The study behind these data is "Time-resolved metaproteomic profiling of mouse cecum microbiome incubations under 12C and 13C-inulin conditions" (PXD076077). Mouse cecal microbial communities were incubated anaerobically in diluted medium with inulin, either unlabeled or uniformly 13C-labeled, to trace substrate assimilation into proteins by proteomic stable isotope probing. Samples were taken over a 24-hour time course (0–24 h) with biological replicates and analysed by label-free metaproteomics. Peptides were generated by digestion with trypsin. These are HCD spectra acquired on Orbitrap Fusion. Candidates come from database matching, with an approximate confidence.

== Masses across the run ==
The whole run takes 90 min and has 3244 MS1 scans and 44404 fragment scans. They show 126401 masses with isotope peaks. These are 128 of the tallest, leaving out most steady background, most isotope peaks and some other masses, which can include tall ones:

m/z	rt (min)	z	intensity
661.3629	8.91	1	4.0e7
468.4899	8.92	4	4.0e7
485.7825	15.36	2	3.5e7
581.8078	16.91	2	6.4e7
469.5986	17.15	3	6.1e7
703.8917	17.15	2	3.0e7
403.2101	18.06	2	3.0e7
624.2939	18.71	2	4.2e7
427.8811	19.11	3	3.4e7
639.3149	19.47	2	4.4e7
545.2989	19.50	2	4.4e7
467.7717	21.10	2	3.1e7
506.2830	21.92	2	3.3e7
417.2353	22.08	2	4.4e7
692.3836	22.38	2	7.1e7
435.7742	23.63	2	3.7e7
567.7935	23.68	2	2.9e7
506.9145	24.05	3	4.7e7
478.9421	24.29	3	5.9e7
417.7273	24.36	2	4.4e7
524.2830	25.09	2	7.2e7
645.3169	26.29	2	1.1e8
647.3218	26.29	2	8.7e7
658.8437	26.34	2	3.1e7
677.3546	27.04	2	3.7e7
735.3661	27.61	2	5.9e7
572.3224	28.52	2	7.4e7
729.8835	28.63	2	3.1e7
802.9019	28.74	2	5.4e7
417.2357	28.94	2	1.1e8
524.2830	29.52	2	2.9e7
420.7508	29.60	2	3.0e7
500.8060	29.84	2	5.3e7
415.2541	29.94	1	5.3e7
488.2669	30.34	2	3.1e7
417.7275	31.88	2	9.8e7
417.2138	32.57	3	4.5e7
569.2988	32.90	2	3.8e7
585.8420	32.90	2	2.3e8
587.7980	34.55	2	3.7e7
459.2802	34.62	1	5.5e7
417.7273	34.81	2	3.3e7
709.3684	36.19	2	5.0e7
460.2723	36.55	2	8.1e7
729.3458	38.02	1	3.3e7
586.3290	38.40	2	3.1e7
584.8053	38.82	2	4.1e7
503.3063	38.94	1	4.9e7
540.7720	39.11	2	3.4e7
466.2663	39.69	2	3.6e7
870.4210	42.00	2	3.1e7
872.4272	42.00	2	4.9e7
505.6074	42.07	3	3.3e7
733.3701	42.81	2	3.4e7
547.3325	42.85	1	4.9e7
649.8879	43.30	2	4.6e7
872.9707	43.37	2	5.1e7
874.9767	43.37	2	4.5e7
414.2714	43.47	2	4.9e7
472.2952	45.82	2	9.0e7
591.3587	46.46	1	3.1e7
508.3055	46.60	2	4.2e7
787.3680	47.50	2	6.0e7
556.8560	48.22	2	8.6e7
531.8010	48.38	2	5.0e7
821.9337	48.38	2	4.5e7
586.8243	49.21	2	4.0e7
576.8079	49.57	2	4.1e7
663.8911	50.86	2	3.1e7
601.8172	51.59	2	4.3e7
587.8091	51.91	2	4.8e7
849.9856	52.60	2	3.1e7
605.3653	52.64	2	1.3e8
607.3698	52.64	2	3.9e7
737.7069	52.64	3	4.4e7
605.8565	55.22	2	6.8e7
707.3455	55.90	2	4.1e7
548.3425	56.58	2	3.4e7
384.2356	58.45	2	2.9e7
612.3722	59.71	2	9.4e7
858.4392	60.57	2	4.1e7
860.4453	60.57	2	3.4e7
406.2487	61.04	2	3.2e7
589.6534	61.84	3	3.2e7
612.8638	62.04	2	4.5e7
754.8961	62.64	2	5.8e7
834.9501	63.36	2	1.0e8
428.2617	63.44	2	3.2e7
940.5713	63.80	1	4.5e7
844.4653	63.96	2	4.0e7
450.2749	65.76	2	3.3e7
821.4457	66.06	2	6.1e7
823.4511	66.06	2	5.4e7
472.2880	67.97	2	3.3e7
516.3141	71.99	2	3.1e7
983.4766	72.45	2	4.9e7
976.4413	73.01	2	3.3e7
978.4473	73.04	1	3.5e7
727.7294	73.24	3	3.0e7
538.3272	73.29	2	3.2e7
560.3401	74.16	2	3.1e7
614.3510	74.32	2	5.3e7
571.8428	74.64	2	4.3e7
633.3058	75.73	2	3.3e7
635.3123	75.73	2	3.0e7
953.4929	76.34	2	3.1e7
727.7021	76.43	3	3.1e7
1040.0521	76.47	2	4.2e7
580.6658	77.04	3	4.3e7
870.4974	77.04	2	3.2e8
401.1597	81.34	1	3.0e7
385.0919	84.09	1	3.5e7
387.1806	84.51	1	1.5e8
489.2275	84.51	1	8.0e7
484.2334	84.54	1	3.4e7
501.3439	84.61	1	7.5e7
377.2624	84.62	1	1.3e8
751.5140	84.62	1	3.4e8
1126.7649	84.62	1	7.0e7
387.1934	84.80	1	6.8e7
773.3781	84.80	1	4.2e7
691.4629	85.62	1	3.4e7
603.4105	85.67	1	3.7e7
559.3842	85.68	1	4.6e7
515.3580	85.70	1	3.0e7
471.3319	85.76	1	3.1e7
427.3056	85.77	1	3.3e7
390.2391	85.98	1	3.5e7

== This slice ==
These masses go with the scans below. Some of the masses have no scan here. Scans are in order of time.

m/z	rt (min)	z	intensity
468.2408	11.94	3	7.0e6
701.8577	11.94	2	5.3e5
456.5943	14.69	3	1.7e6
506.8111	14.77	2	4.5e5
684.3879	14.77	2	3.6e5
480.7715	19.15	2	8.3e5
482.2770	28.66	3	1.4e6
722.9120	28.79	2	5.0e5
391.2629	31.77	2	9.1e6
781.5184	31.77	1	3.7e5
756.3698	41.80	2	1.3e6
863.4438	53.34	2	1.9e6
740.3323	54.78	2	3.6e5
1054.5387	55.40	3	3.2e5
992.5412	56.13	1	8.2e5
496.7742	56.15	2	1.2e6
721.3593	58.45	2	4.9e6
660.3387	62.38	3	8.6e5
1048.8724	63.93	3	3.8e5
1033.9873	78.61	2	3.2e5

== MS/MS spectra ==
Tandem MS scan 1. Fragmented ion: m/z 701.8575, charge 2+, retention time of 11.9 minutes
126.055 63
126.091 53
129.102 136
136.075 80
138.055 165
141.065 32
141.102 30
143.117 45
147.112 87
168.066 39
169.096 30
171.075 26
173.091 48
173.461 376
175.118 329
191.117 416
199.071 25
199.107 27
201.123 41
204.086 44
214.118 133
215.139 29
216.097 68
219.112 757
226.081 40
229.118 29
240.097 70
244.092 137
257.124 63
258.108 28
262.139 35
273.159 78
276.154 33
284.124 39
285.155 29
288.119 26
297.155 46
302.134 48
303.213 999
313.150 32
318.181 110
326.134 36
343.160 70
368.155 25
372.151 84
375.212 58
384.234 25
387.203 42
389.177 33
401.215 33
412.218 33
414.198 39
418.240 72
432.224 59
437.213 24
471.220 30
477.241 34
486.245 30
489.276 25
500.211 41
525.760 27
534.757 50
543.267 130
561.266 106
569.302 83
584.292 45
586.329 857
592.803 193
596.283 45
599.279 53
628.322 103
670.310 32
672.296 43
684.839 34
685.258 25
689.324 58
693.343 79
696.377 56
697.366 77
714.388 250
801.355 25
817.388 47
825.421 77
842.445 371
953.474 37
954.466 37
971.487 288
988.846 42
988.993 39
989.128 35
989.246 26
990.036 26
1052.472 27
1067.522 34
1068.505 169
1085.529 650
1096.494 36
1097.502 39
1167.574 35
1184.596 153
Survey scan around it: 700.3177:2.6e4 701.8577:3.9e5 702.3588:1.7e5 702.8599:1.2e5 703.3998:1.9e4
Peak identities: {"303.213": "y2", "586.329": "y5", "219.112": "b2", "1085.529": "y9", "191.117": "a2", "842.445": "y7", "175.118": "y1", "971.487": "y8", "714.388": "y6", "592.803": "y10^2+", "1068.505": "y9-17", "1184.596": "y10", "244.092": "internal NE", "214.118": "internal VN", "543.267": "y9^2+", "318.181": "b3", "561.266": "b5", "628.322": "y11^2+", "372.151": "internal NEQ", "569.302": "y5-17", "693.343": "prec-17^2+", "697.366": "y6-17", "825.421": "y7-17", "418.240": "y3", "343.160": "internal VNE", "240.097": "internal EQ-18", "216.097": "internal NE-28", "257.124": "internal QQ", "432.224": "b4", "689.324": "b6", "696.377": "y6-18", "534.757": "y9-17^2+", "817.388": "b7", "297.155": "internal QPA", "584.292": "y10-17^2+", "672.296": "b6-17", "500.211": "internal NEQQ", "226.081": "internal NE-18", "414.198": "internal AVNE", "284.124": "internal PAD", "954.466": "y8-17", "953.474": "y8-18", "1167.574": "y10-17", "477.241": "y8-18^2+", "1067.522": "y9-18", "401.215": "y3-17", "412.218": "internal PADK", "471.220": "internal VNEQ", "486.245": "y8^2+", "141.102": "internal PA-28", "169.096": "internal PA", "285.155": "internal AVN", "258.108": "internal EQ", "489.276": "y4"}
Peptide call: FAVNEQQPADKR
Match probability: 0.99

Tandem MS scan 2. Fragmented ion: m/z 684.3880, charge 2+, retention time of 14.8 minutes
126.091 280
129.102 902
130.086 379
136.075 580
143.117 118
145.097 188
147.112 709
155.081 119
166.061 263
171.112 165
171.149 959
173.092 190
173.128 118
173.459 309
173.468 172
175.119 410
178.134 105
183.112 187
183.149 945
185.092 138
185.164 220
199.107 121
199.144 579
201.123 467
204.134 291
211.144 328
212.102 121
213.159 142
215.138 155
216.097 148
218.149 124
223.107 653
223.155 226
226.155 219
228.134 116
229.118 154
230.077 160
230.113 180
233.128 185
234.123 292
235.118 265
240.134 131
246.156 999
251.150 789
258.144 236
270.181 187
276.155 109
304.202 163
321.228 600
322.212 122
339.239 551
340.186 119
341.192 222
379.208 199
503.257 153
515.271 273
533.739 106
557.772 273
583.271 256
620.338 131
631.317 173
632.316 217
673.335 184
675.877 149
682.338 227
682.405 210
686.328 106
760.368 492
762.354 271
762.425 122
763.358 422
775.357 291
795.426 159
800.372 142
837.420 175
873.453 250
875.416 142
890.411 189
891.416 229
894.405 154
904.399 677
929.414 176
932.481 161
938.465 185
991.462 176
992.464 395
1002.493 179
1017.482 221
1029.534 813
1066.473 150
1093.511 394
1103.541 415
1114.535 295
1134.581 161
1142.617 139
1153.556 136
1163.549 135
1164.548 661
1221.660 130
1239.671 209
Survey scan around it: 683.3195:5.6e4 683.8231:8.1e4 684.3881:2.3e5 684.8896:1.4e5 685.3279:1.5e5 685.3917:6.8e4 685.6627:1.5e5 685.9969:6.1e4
Peak identities: {"129.102": "y1-18", "1029.534": "y9", "147.112": "y1", "321.228": "b3-18", "136.075": "immonium Y", "339.239": "b3", "130.086": "y1-17", "515.271": "y9^2+", "583.271": "y5", "258.144": "y2-18", "682.338": "y6", "226.155": "b2", "1239.671": "y11", "932.481": "y8", "795.426": "y7", "675.877": "prec-17^2+", "1142.617": "y10", "620.338": "y11^2+", "1221.660": "b11", "322.212": "b3-17", "276.155": "y2"}
Peptide call: KPLPHLVYGSEK
Match probability: 0.99

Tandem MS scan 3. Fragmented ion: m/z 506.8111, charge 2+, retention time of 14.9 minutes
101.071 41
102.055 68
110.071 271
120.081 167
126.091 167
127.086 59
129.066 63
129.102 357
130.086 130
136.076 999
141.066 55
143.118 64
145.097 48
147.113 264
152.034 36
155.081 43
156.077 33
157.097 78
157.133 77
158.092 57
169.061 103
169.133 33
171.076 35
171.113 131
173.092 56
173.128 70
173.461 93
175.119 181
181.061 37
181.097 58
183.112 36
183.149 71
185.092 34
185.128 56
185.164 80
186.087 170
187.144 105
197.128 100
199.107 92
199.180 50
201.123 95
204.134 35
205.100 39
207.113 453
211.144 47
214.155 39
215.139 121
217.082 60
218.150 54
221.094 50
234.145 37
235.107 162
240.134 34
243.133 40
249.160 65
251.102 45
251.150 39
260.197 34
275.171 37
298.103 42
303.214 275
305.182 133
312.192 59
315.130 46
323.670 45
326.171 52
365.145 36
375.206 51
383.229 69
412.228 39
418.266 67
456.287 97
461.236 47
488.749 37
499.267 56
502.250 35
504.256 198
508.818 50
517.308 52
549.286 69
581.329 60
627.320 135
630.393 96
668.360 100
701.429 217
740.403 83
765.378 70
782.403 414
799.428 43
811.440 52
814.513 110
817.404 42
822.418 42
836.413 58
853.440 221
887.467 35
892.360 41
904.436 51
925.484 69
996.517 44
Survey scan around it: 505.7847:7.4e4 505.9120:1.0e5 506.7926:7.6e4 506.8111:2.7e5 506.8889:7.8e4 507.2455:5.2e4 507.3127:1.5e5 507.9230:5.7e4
Peak identities: {"303.214": "y2", "701.429": "y6", "175.119": "y1", "171.113": "a2", "814.513": "y7", "456.287": "y8^2+", "630.393": "y5", "199.107": "b2", "383.229": "b4", "312.192": "b3", "181.097": "b2-18", "158.092": "y1-17", "517.308": "y4"}
Peptide call: TPIAIVDKR
Match probability: 0.99

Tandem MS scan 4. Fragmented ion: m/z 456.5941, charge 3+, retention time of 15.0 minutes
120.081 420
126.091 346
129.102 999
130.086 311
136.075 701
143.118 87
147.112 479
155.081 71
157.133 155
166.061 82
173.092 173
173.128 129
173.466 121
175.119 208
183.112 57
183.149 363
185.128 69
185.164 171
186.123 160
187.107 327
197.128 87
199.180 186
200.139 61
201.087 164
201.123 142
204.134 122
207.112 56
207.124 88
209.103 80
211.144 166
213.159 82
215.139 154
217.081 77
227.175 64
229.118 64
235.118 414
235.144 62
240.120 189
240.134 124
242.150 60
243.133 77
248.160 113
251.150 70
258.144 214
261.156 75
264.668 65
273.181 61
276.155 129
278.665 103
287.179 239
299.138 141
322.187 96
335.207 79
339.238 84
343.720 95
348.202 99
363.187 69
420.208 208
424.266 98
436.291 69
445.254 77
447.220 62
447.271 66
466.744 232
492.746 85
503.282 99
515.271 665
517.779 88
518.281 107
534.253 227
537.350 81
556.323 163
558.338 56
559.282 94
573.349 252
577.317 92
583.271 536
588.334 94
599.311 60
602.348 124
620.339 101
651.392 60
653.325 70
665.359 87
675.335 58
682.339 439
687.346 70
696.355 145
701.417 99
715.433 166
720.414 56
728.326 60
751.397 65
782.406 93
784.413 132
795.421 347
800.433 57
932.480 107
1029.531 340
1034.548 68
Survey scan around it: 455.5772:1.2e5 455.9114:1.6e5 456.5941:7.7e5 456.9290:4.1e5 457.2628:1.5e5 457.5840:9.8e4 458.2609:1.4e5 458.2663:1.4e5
Same neutral mass as scan 2, in a different charge state and at about the same time. The peaks in common include scan 2's y2, y5, y6, y7, y8, y9, y9^2+ and y11^2+.
Peak identities: {"129.102": "y1-18", "136.075": "immonium Y", "515.271": "y9^2+", "583.271": "y5", "147.112": "y1", "682.339": "y6", "795.421": "y7", "1029.531": "y9", "130.086": "y1-17", "573.349": "b5", "287.179": "b5^2+", "466.744": "y8^2+", "258.144": "y2-18", "420.208": "y4", "173.092": "y3-18^2+", "556.323": "b5-17", "276.155": "y2", "932.480": "y8", "278.665": "b5-17^2+", "620.339": "y11^2+", "348.202": "internal LPH", "343.720": "b6^2+", "339.238": "b3", "335.207": "b6-17^2+", "445.254": "internal PLPH", "363.187": "y3", "436.291": "b4", "447.271": "internal PHLV", "558.338": "internal PLPHL"}
Peptide call: KPLPHLVYGSEK
Match probability: 0.99

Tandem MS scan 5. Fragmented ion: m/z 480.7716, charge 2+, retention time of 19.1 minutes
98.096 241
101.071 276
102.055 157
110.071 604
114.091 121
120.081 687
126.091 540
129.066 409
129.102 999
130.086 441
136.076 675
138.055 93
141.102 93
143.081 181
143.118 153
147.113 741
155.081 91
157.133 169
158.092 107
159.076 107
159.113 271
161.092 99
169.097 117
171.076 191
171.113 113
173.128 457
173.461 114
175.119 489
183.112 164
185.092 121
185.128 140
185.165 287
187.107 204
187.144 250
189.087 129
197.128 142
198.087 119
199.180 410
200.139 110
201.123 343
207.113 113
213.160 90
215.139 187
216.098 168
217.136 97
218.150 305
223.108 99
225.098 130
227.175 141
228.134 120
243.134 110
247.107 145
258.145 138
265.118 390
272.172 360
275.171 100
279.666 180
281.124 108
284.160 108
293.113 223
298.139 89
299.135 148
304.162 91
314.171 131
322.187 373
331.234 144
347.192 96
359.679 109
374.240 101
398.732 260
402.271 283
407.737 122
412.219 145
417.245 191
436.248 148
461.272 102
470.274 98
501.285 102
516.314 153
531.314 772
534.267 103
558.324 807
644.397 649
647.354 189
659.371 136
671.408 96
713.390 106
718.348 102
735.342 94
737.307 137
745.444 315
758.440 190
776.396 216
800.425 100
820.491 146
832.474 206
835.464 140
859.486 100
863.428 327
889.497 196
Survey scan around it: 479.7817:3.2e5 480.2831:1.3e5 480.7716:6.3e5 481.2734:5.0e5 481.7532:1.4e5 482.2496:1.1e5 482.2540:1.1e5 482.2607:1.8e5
Peak identities: -
Peptide call: unknown

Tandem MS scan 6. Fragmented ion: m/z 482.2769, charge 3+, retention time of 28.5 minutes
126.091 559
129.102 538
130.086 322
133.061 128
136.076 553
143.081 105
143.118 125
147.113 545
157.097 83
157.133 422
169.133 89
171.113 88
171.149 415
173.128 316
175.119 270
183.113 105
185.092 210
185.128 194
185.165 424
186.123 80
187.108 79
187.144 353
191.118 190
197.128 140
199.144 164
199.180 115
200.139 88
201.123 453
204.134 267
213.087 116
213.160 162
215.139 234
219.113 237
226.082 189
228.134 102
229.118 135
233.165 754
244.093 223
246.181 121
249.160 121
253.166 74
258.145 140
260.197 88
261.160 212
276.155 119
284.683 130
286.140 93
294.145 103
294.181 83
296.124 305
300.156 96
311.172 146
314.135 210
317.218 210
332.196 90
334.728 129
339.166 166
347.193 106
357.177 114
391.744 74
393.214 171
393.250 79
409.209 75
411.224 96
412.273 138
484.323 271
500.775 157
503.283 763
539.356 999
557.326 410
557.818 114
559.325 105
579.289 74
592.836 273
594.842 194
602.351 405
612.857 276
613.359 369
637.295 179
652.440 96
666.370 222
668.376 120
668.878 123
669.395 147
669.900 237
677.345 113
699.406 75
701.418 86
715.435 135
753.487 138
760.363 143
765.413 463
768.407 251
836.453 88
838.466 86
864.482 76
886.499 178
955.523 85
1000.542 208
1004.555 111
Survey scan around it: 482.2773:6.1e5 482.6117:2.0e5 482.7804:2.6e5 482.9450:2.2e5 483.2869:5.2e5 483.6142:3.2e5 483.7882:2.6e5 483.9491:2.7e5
Peak identities: {"233.165": "a2", "147.113": "y1", "129.102": "y1-18", "557.326": "y5", "130.086": "y1-17", "592.836": "y11^2+", "666.370": "y12^2+", "261.160": "b2", "1000.542": "y9", "886.499": "y8", "500.775": "y9^2+", "258.145": "y2-18", "276.155": "y2", "347.193": "y3", "559.325": "b5", "332.196": "b3"}
Peptide call: IFALNSNKPLAEK
Match probability: 0.99

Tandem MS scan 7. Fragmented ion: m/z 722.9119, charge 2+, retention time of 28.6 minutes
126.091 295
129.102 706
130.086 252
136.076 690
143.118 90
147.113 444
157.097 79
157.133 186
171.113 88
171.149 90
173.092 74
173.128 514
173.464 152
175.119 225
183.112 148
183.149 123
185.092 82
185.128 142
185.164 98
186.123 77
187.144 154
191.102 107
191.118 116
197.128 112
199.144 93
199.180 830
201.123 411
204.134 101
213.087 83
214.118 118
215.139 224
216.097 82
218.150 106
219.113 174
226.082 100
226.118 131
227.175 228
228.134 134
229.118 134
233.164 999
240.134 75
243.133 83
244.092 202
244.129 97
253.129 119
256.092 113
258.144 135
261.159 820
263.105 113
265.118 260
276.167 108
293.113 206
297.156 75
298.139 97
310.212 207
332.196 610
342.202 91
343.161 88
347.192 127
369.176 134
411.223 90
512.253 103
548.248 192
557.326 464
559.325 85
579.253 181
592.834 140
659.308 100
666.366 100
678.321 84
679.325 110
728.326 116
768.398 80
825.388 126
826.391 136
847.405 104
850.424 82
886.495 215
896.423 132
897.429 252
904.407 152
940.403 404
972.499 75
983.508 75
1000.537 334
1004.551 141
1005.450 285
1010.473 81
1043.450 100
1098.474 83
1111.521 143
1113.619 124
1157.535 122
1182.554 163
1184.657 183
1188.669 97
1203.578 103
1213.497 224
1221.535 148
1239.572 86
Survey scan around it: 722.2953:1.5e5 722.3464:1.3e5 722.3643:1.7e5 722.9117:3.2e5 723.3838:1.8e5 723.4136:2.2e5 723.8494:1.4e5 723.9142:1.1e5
The same neutral mass as scan 6, at another charge and at about the same time. Shared peaks include that scan's b5, y1, y3, y5, y8, y9, y11^2+ and y12^2+.
Peak identities: {"233.164": "a2", "261.159": "b2", "129.102": "y1-18", "332.196": "b3", "557.326": "y5", "147.113": "y1", "1000.537": "y9", "130.086": "y1-17", "886.495": "y8", "1184.657": "y11", "592.834": "y11^2+", "258.144": "y2-18", "347.192": "y3", "1113.619": "y10", "666.366": "y12^2+", "411.223": "internal PLAE", "559.325": "b5", "983.508": "y9-17"}
Peptide call: IFALNSNKPLAEK
Match probability: 0.99

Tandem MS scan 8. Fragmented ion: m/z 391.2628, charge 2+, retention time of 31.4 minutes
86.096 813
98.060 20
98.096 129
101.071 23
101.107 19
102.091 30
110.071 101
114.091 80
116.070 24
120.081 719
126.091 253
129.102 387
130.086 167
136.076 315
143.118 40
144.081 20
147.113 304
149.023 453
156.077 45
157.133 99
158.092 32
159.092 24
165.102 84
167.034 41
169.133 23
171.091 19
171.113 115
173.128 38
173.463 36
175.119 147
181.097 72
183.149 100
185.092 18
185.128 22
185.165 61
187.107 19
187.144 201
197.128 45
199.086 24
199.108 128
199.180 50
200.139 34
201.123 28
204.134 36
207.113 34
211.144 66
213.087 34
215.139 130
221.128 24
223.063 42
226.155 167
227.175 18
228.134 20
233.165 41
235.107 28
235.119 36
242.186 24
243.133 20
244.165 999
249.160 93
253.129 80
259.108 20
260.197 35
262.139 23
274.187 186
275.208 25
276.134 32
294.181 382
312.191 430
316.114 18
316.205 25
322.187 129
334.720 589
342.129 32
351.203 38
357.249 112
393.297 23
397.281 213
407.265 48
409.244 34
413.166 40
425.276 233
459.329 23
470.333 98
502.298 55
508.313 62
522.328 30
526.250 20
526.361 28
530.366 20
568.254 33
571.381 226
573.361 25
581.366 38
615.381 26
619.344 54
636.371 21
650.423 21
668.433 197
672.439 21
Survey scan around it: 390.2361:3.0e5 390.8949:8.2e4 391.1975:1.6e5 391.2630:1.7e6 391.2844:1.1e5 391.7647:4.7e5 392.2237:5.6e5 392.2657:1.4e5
Peak identities: {"244.165": "y2", "86.096": "immonium L/I", "334.720": "y6^2+", "312.191": "b3", "129.102": "y1-18", "294.181": "b3-18", "147.113": "y1", "425.276": "b4", "571.381": "y5", "397.281": "a4", "187.144": "internal TL-28", "668.433": "y6", "226.155": "y2-18", "130.086": "y1-17", "215.139": "internal TL", "199.108": "internal PT", "171.113": "internal PT-28", "357.249": "y3", "183.149": "a2", "470.333": "y4", "181.097": "internal PT-18", "211.144": "b2", "199.180": "internal LI-28", "407.265": "b4-18", "197.128": "internal TL-18", "522.328": "internal PTLIP", "650.423": "y6-18", "101.107": "immonium K", "227.175": "internal LI"}
Peptide call: IPTLIPK
Match probability: 0.99

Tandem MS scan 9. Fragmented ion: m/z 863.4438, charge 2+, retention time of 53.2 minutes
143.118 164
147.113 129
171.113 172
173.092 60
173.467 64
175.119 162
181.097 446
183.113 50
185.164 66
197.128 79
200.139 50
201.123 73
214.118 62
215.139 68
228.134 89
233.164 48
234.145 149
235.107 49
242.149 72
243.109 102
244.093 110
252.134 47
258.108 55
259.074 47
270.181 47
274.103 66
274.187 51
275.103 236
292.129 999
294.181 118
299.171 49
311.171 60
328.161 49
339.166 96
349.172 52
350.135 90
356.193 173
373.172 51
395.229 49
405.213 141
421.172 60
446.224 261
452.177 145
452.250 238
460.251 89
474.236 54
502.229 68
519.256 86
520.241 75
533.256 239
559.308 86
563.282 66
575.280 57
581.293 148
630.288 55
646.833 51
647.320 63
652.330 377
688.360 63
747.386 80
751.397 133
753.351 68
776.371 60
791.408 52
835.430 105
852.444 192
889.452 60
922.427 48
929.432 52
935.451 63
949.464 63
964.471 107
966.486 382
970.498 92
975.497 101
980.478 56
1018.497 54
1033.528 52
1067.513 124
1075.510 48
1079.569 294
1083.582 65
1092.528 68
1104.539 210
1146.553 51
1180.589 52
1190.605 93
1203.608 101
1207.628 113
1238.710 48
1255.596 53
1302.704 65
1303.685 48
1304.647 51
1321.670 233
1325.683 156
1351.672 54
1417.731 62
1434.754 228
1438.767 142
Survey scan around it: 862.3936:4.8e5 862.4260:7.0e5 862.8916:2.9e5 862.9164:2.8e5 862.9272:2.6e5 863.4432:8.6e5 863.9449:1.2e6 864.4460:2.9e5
Peak identities: {"292.129": "b2", "966.486": "y9", "652.330": "y6", "1079.569": "y10", "452.250": "y4", "275.103": "b2-17", "1321.670": "y12", "1434.754": "y13", "852.444": "y8", "356.193": "internal QLN", "171.113": "internal VA", "143.118": "internal VA-28", "581.293": "y5", "405.213": "b3", "751.397": "y7", "147.113": "y1", "294.181": "y2", "1207.628": "y11", "243.109": "internal NQ", "975.497": "b8", "1190.605": "y11-17", "228.134": "internal LN", "519.256": "b4", "201.123": "internal TV", "242.149": "internal QL", "502.229": "b4-17", "563.282": "y5-18", "949.464": "y9-17", "647.320": "b5", "1417.731": "y13-17", "630.288": "b5-17", "258.108": "internal AEG", "1304.647": "y12-17", "183.113": "internal TV-18", "200.139": "internal LN-28", "395.229": "y3"}
Peptide call: YQLNQLNTVAEGTFK
Match probability: 0.99

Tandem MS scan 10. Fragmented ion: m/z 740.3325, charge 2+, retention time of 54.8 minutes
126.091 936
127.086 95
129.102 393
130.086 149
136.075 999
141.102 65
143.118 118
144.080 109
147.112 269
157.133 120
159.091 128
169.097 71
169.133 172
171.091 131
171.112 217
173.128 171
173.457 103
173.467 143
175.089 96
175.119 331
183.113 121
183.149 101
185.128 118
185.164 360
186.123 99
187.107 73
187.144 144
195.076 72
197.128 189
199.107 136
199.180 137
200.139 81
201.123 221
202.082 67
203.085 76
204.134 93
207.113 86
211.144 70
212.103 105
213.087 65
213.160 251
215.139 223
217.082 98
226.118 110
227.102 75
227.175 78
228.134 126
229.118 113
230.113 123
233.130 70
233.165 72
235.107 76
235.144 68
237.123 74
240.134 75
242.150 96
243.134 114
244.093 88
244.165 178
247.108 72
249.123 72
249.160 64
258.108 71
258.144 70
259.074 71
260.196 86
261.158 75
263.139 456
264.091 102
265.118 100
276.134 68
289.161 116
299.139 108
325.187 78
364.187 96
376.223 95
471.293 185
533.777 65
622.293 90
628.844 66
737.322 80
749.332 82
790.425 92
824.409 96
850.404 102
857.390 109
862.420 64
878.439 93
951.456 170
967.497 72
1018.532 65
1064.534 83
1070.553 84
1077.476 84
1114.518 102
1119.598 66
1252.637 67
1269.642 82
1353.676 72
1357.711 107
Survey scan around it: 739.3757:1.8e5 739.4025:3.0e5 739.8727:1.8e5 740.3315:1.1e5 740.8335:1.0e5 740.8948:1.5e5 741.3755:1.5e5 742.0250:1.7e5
Peak identities: {"136.075": "immonium Y", "175.119": "y1", "951.456": "y8", "289.161": "y2", "850.404": "y7", "1114.518": "y9", "175.089": "a2", "622.293": "y5", "737.322": "y6", "203.085": "b2"}
Peptide call: AMYYTLDFADNR
Match probability: 0.99

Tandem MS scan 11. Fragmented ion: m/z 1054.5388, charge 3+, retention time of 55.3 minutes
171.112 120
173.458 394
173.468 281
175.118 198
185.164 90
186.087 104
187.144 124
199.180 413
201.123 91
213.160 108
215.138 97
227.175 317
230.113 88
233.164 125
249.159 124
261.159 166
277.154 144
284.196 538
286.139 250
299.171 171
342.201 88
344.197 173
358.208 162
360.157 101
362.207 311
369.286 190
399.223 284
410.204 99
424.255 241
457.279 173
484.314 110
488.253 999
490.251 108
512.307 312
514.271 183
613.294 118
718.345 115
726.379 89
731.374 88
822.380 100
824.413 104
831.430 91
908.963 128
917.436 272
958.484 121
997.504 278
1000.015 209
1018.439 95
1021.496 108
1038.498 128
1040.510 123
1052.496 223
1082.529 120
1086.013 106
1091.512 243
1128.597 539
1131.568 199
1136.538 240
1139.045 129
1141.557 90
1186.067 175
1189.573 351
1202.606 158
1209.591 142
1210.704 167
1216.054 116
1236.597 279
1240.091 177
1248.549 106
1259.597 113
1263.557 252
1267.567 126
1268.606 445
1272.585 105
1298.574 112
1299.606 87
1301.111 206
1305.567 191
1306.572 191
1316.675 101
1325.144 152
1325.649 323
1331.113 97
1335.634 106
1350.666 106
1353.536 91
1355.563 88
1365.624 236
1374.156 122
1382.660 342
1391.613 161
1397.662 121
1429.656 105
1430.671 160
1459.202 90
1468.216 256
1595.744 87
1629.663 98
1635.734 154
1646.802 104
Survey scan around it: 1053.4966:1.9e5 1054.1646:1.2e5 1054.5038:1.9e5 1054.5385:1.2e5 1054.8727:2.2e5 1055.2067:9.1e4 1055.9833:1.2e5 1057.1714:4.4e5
Peak identities: {"1128.597": "y11", "284.196": "b3", "1268.606": "y25^2+", "199.180": "a2", "1189.573": "y23^2+", "1382.660": "y27^2+", "1325.649": "y26^2+ M+1", "227.175": "b2", "512.307": "b5", "399.223": "internal IGID", "286.139": "internal GID", "175.118": "y1", "1240.091": "y24^2+", "299.171": "internal IAN", "1325.144": "y26^2+", "1139.045": "y22^2+", "908.963": "y18^2+", "1374.156": "y27-17^2+", "718.345": "y7", "1259.597": "y25-18^2+", "484.314": "a5", "1350.666": "y27-64^2+", "1646.802": "y16", "831.430": "y8", "1459.202": "y29-17^2+", "342.201": "internal IDL"}
Peptide call: IIGIDLGTTNSC(+57.02)VAVM(+15.99)EGGKPTVIANTEGAR selected as M+1
Match probability: 0.99

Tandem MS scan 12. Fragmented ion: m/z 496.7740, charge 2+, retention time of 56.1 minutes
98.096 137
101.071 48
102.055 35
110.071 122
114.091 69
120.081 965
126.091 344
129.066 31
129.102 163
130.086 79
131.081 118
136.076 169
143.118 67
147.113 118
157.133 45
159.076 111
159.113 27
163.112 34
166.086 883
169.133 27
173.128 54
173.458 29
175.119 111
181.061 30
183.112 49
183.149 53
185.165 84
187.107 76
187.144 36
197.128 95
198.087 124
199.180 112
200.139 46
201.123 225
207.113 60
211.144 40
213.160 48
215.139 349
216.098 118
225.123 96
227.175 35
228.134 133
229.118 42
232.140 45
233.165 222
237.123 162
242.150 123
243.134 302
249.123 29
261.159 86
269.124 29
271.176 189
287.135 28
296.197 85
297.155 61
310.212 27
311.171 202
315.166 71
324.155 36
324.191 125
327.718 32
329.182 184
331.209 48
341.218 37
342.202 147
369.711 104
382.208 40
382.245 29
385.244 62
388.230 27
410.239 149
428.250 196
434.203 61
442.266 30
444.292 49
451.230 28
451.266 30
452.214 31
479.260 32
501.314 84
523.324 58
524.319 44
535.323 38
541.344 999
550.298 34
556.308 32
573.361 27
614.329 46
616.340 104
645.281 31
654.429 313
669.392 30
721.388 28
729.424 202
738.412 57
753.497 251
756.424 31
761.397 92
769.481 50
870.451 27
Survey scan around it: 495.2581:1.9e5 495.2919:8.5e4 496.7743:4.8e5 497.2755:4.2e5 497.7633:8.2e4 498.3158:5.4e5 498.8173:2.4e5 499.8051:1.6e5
Peak identities: {"120.081": "immonium F", "166.086": "y1", "311.171": "b3-18", "428.250": "b4", "329.182": "b3", "237.123": "y2", "410.239": "b4-18", "228.134": "b2", "315.166": "internal NTV", "297.155": "internal NTV-18", "434.203": "y4-18", "523.324": "b5-18", "738.412": "b7-18", "101.071": "immonium Q", "200.139": "a2", "341.218": "internal VLQ", "324.155": "y3", "756.424": "b7", "452.214": "y4", "669.392": "b6", "442.266": "internal TVLQ", "269.124": "internal QSA-18", "287.135": "internal QSA"}
Peptide call: INTVLQSAF
Match probability: 0.99

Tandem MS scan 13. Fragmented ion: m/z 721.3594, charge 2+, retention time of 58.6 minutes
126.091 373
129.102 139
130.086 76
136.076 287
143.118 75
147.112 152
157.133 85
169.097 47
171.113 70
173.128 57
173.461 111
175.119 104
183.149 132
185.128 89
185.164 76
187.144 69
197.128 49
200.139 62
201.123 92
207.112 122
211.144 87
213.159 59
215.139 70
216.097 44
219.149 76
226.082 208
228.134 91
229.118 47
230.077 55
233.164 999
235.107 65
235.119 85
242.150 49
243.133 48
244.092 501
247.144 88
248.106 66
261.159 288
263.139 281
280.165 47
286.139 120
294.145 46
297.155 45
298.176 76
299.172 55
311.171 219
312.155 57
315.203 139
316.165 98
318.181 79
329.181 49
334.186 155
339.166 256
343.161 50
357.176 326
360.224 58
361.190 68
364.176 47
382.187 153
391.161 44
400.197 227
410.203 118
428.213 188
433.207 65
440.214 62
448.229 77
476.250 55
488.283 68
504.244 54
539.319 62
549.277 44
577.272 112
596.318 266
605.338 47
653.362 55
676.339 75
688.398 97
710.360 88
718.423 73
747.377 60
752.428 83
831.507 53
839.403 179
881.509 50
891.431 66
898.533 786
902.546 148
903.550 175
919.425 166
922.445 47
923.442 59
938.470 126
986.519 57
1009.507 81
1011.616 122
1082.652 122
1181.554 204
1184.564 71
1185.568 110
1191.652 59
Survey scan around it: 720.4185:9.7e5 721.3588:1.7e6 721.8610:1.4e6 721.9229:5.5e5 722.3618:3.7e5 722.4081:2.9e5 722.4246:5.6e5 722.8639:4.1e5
Peak identities: {"233.164": "a2", "244.092": "internal GDA", "357.176": "internal LGDA", "261.159": "b2", "263.139": "y2", "596.318": "y5", "400.197": "y3", "311.171": "internal NPV", "1181.554": "y11", "839.403": "y7", "334.186": "internal PVH", "382.187": "y3-18", "938.470": "y8", "286.139": "internal LGD", "710.360": "y6", "1009.507": "y9", "318.181": "b3", "448.229": "internal NPVH", "433.207": "b4", "440.214": "internal VENP", "476.250": "a5", "504.244": "b5", "343.161": "internal VEN"}
Peptide call: FLGDAVENPVHPF
Match probability: 0.99

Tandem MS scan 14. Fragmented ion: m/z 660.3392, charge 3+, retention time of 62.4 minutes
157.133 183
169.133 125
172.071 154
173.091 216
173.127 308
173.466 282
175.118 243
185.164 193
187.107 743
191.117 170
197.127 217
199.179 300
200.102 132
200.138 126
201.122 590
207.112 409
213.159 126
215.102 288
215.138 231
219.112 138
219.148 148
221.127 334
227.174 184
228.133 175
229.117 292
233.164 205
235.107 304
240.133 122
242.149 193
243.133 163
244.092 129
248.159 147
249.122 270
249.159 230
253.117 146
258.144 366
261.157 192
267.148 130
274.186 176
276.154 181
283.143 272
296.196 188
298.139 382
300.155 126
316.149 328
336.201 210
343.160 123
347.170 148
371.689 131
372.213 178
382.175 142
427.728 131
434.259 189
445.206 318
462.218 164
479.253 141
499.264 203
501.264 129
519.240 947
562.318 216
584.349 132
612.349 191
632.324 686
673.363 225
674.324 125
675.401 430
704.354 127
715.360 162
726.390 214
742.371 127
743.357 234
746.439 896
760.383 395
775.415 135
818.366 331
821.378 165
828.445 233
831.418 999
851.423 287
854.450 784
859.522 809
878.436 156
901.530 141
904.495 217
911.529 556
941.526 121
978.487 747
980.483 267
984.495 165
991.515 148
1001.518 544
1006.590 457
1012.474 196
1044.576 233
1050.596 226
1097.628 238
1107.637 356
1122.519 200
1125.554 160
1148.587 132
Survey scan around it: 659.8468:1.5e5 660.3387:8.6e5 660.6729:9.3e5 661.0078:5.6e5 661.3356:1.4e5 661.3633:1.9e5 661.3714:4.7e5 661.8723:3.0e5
Peak identities: -
Peptide call: unidentified

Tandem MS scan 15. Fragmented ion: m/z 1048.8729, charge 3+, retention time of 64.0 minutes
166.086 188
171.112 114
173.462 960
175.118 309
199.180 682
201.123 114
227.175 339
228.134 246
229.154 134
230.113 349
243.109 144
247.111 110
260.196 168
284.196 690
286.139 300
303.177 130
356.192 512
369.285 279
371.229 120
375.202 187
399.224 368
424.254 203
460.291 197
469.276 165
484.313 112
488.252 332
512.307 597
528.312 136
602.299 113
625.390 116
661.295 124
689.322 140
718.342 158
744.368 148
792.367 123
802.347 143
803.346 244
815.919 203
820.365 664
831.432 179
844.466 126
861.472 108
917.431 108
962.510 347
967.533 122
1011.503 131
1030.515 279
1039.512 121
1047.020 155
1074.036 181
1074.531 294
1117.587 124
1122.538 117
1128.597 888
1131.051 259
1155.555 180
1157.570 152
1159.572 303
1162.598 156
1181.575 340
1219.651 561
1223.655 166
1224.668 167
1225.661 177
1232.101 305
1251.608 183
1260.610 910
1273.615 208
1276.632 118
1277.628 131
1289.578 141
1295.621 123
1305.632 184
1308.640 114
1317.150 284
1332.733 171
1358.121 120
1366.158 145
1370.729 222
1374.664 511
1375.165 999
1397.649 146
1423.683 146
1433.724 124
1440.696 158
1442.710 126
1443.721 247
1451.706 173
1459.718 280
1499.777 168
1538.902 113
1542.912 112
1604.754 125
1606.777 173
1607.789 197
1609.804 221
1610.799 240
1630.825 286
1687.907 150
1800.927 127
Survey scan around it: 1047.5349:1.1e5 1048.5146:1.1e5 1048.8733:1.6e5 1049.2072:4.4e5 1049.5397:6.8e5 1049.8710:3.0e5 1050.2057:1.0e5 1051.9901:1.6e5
Peak identities: {"1375.165": "y27^2+ M+1", "1260.610": "y25^2+", "1128.597": "y11", "284.196": "b3", "199.180": "a2", "512.307": "b5", "1374.664": "y27^2+", "399.224": "internal IGID", "1181.575": "y23^2+", "227.175": "b2", "175.118": "y1", "1232.101": "y24^2+", "286.139": "internal GID", "1074.531": "y21^2+ M+1", "1630.825": "y16", "1317.150": "y26^2+", "1459.718": "y29^2+", "1030.515": "y20^2+", "1131.051": "y22^2+", "1370.729": "y14", "815.919": "y16^2+", "1251.608": "y25-18^2+", "1074.036": "y21^2+", "831.432": "y8", "1499.777": "y15", "718.342": "y7", "1366.158": "y27-17^2+", "303.177": "y3", "1800.927": "y18", "1122.538": "y22-17^2+", "625.390": "b6", "1308.640": "y26-17^2+", "484.313": "a5"}
Peptide call: IIGIDLGTTNSC(+57.02)VAVMEGGKPTVIANTEGAR
Match probability: 0.99

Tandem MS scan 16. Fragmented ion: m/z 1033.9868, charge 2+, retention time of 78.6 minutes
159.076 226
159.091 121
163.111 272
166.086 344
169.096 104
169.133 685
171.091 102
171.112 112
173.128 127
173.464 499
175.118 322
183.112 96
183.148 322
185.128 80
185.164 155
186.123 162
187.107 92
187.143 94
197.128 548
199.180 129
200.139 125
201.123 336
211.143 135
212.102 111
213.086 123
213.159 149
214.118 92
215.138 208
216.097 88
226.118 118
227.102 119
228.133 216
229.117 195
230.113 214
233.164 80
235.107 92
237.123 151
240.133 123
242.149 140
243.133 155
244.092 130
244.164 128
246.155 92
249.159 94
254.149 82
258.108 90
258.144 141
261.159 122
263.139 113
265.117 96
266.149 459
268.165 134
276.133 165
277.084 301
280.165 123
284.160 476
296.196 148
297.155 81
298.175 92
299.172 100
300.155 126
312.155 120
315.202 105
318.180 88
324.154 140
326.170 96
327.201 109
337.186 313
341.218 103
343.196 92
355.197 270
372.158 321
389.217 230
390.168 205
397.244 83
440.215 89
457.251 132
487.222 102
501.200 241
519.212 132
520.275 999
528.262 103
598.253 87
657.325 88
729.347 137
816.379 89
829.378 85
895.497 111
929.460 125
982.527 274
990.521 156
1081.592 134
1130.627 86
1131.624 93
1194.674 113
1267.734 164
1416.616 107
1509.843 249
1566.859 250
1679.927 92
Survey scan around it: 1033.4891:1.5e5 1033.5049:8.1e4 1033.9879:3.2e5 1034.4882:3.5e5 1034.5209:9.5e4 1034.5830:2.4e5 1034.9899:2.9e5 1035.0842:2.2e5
Peak identities: {"520.275": "y5", "166.086": "y1", "372.158": "b3-18", "501.200": "b4-18", "215.138": "a2", "390.168": "b3", "243.133": "b2", "237.123": "y2", "324.154": "y3", "729.347": "b6", "519.212": "b4", "929.460": "b8", "326.170": "b3-64", "816.379": "b7", "598.253": "b5-18"}
Peptide call: ELM(+15.99)EPISIMDGDSLPVSAF
Match probability: 0.99

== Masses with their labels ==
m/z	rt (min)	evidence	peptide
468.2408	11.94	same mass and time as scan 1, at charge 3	FAVNEQQPADKR
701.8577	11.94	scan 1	FAVNEQQPADKR
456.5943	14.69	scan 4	KPLPHLVYGSEK
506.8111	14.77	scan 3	TPIAIVDKR
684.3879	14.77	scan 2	KPLPHLVYGSEK
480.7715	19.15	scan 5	unknown
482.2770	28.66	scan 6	IFALNSNKPLAEK
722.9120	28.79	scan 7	IFALNSNKPLAEK
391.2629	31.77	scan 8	IPTLIPK
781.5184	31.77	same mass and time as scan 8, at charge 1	IPTLIPK
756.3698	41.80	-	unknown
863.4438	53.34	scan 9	YQLNQLNTVAEGTFK
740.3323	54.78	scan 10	AMYYTLDFADNR
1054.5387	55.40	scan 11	IIGIDLGTTNSC(+57.02)VAVM(+15.99)EGGKPTVIANTEGAR selected as M+1
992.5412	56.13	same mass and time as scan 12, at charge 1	INTVLQSAF
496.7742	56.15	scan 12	INTVLQSAF
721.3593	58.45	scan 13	FLGDAVENPVHPF
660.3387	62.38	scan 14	unknown
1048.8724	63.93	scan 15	IIGIDLGTTNSC(+57.02)VAVMEGGKPTVIANTEGAR
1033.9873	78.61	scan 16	ELM(+15.99)EPISIMDGDSLPVSAF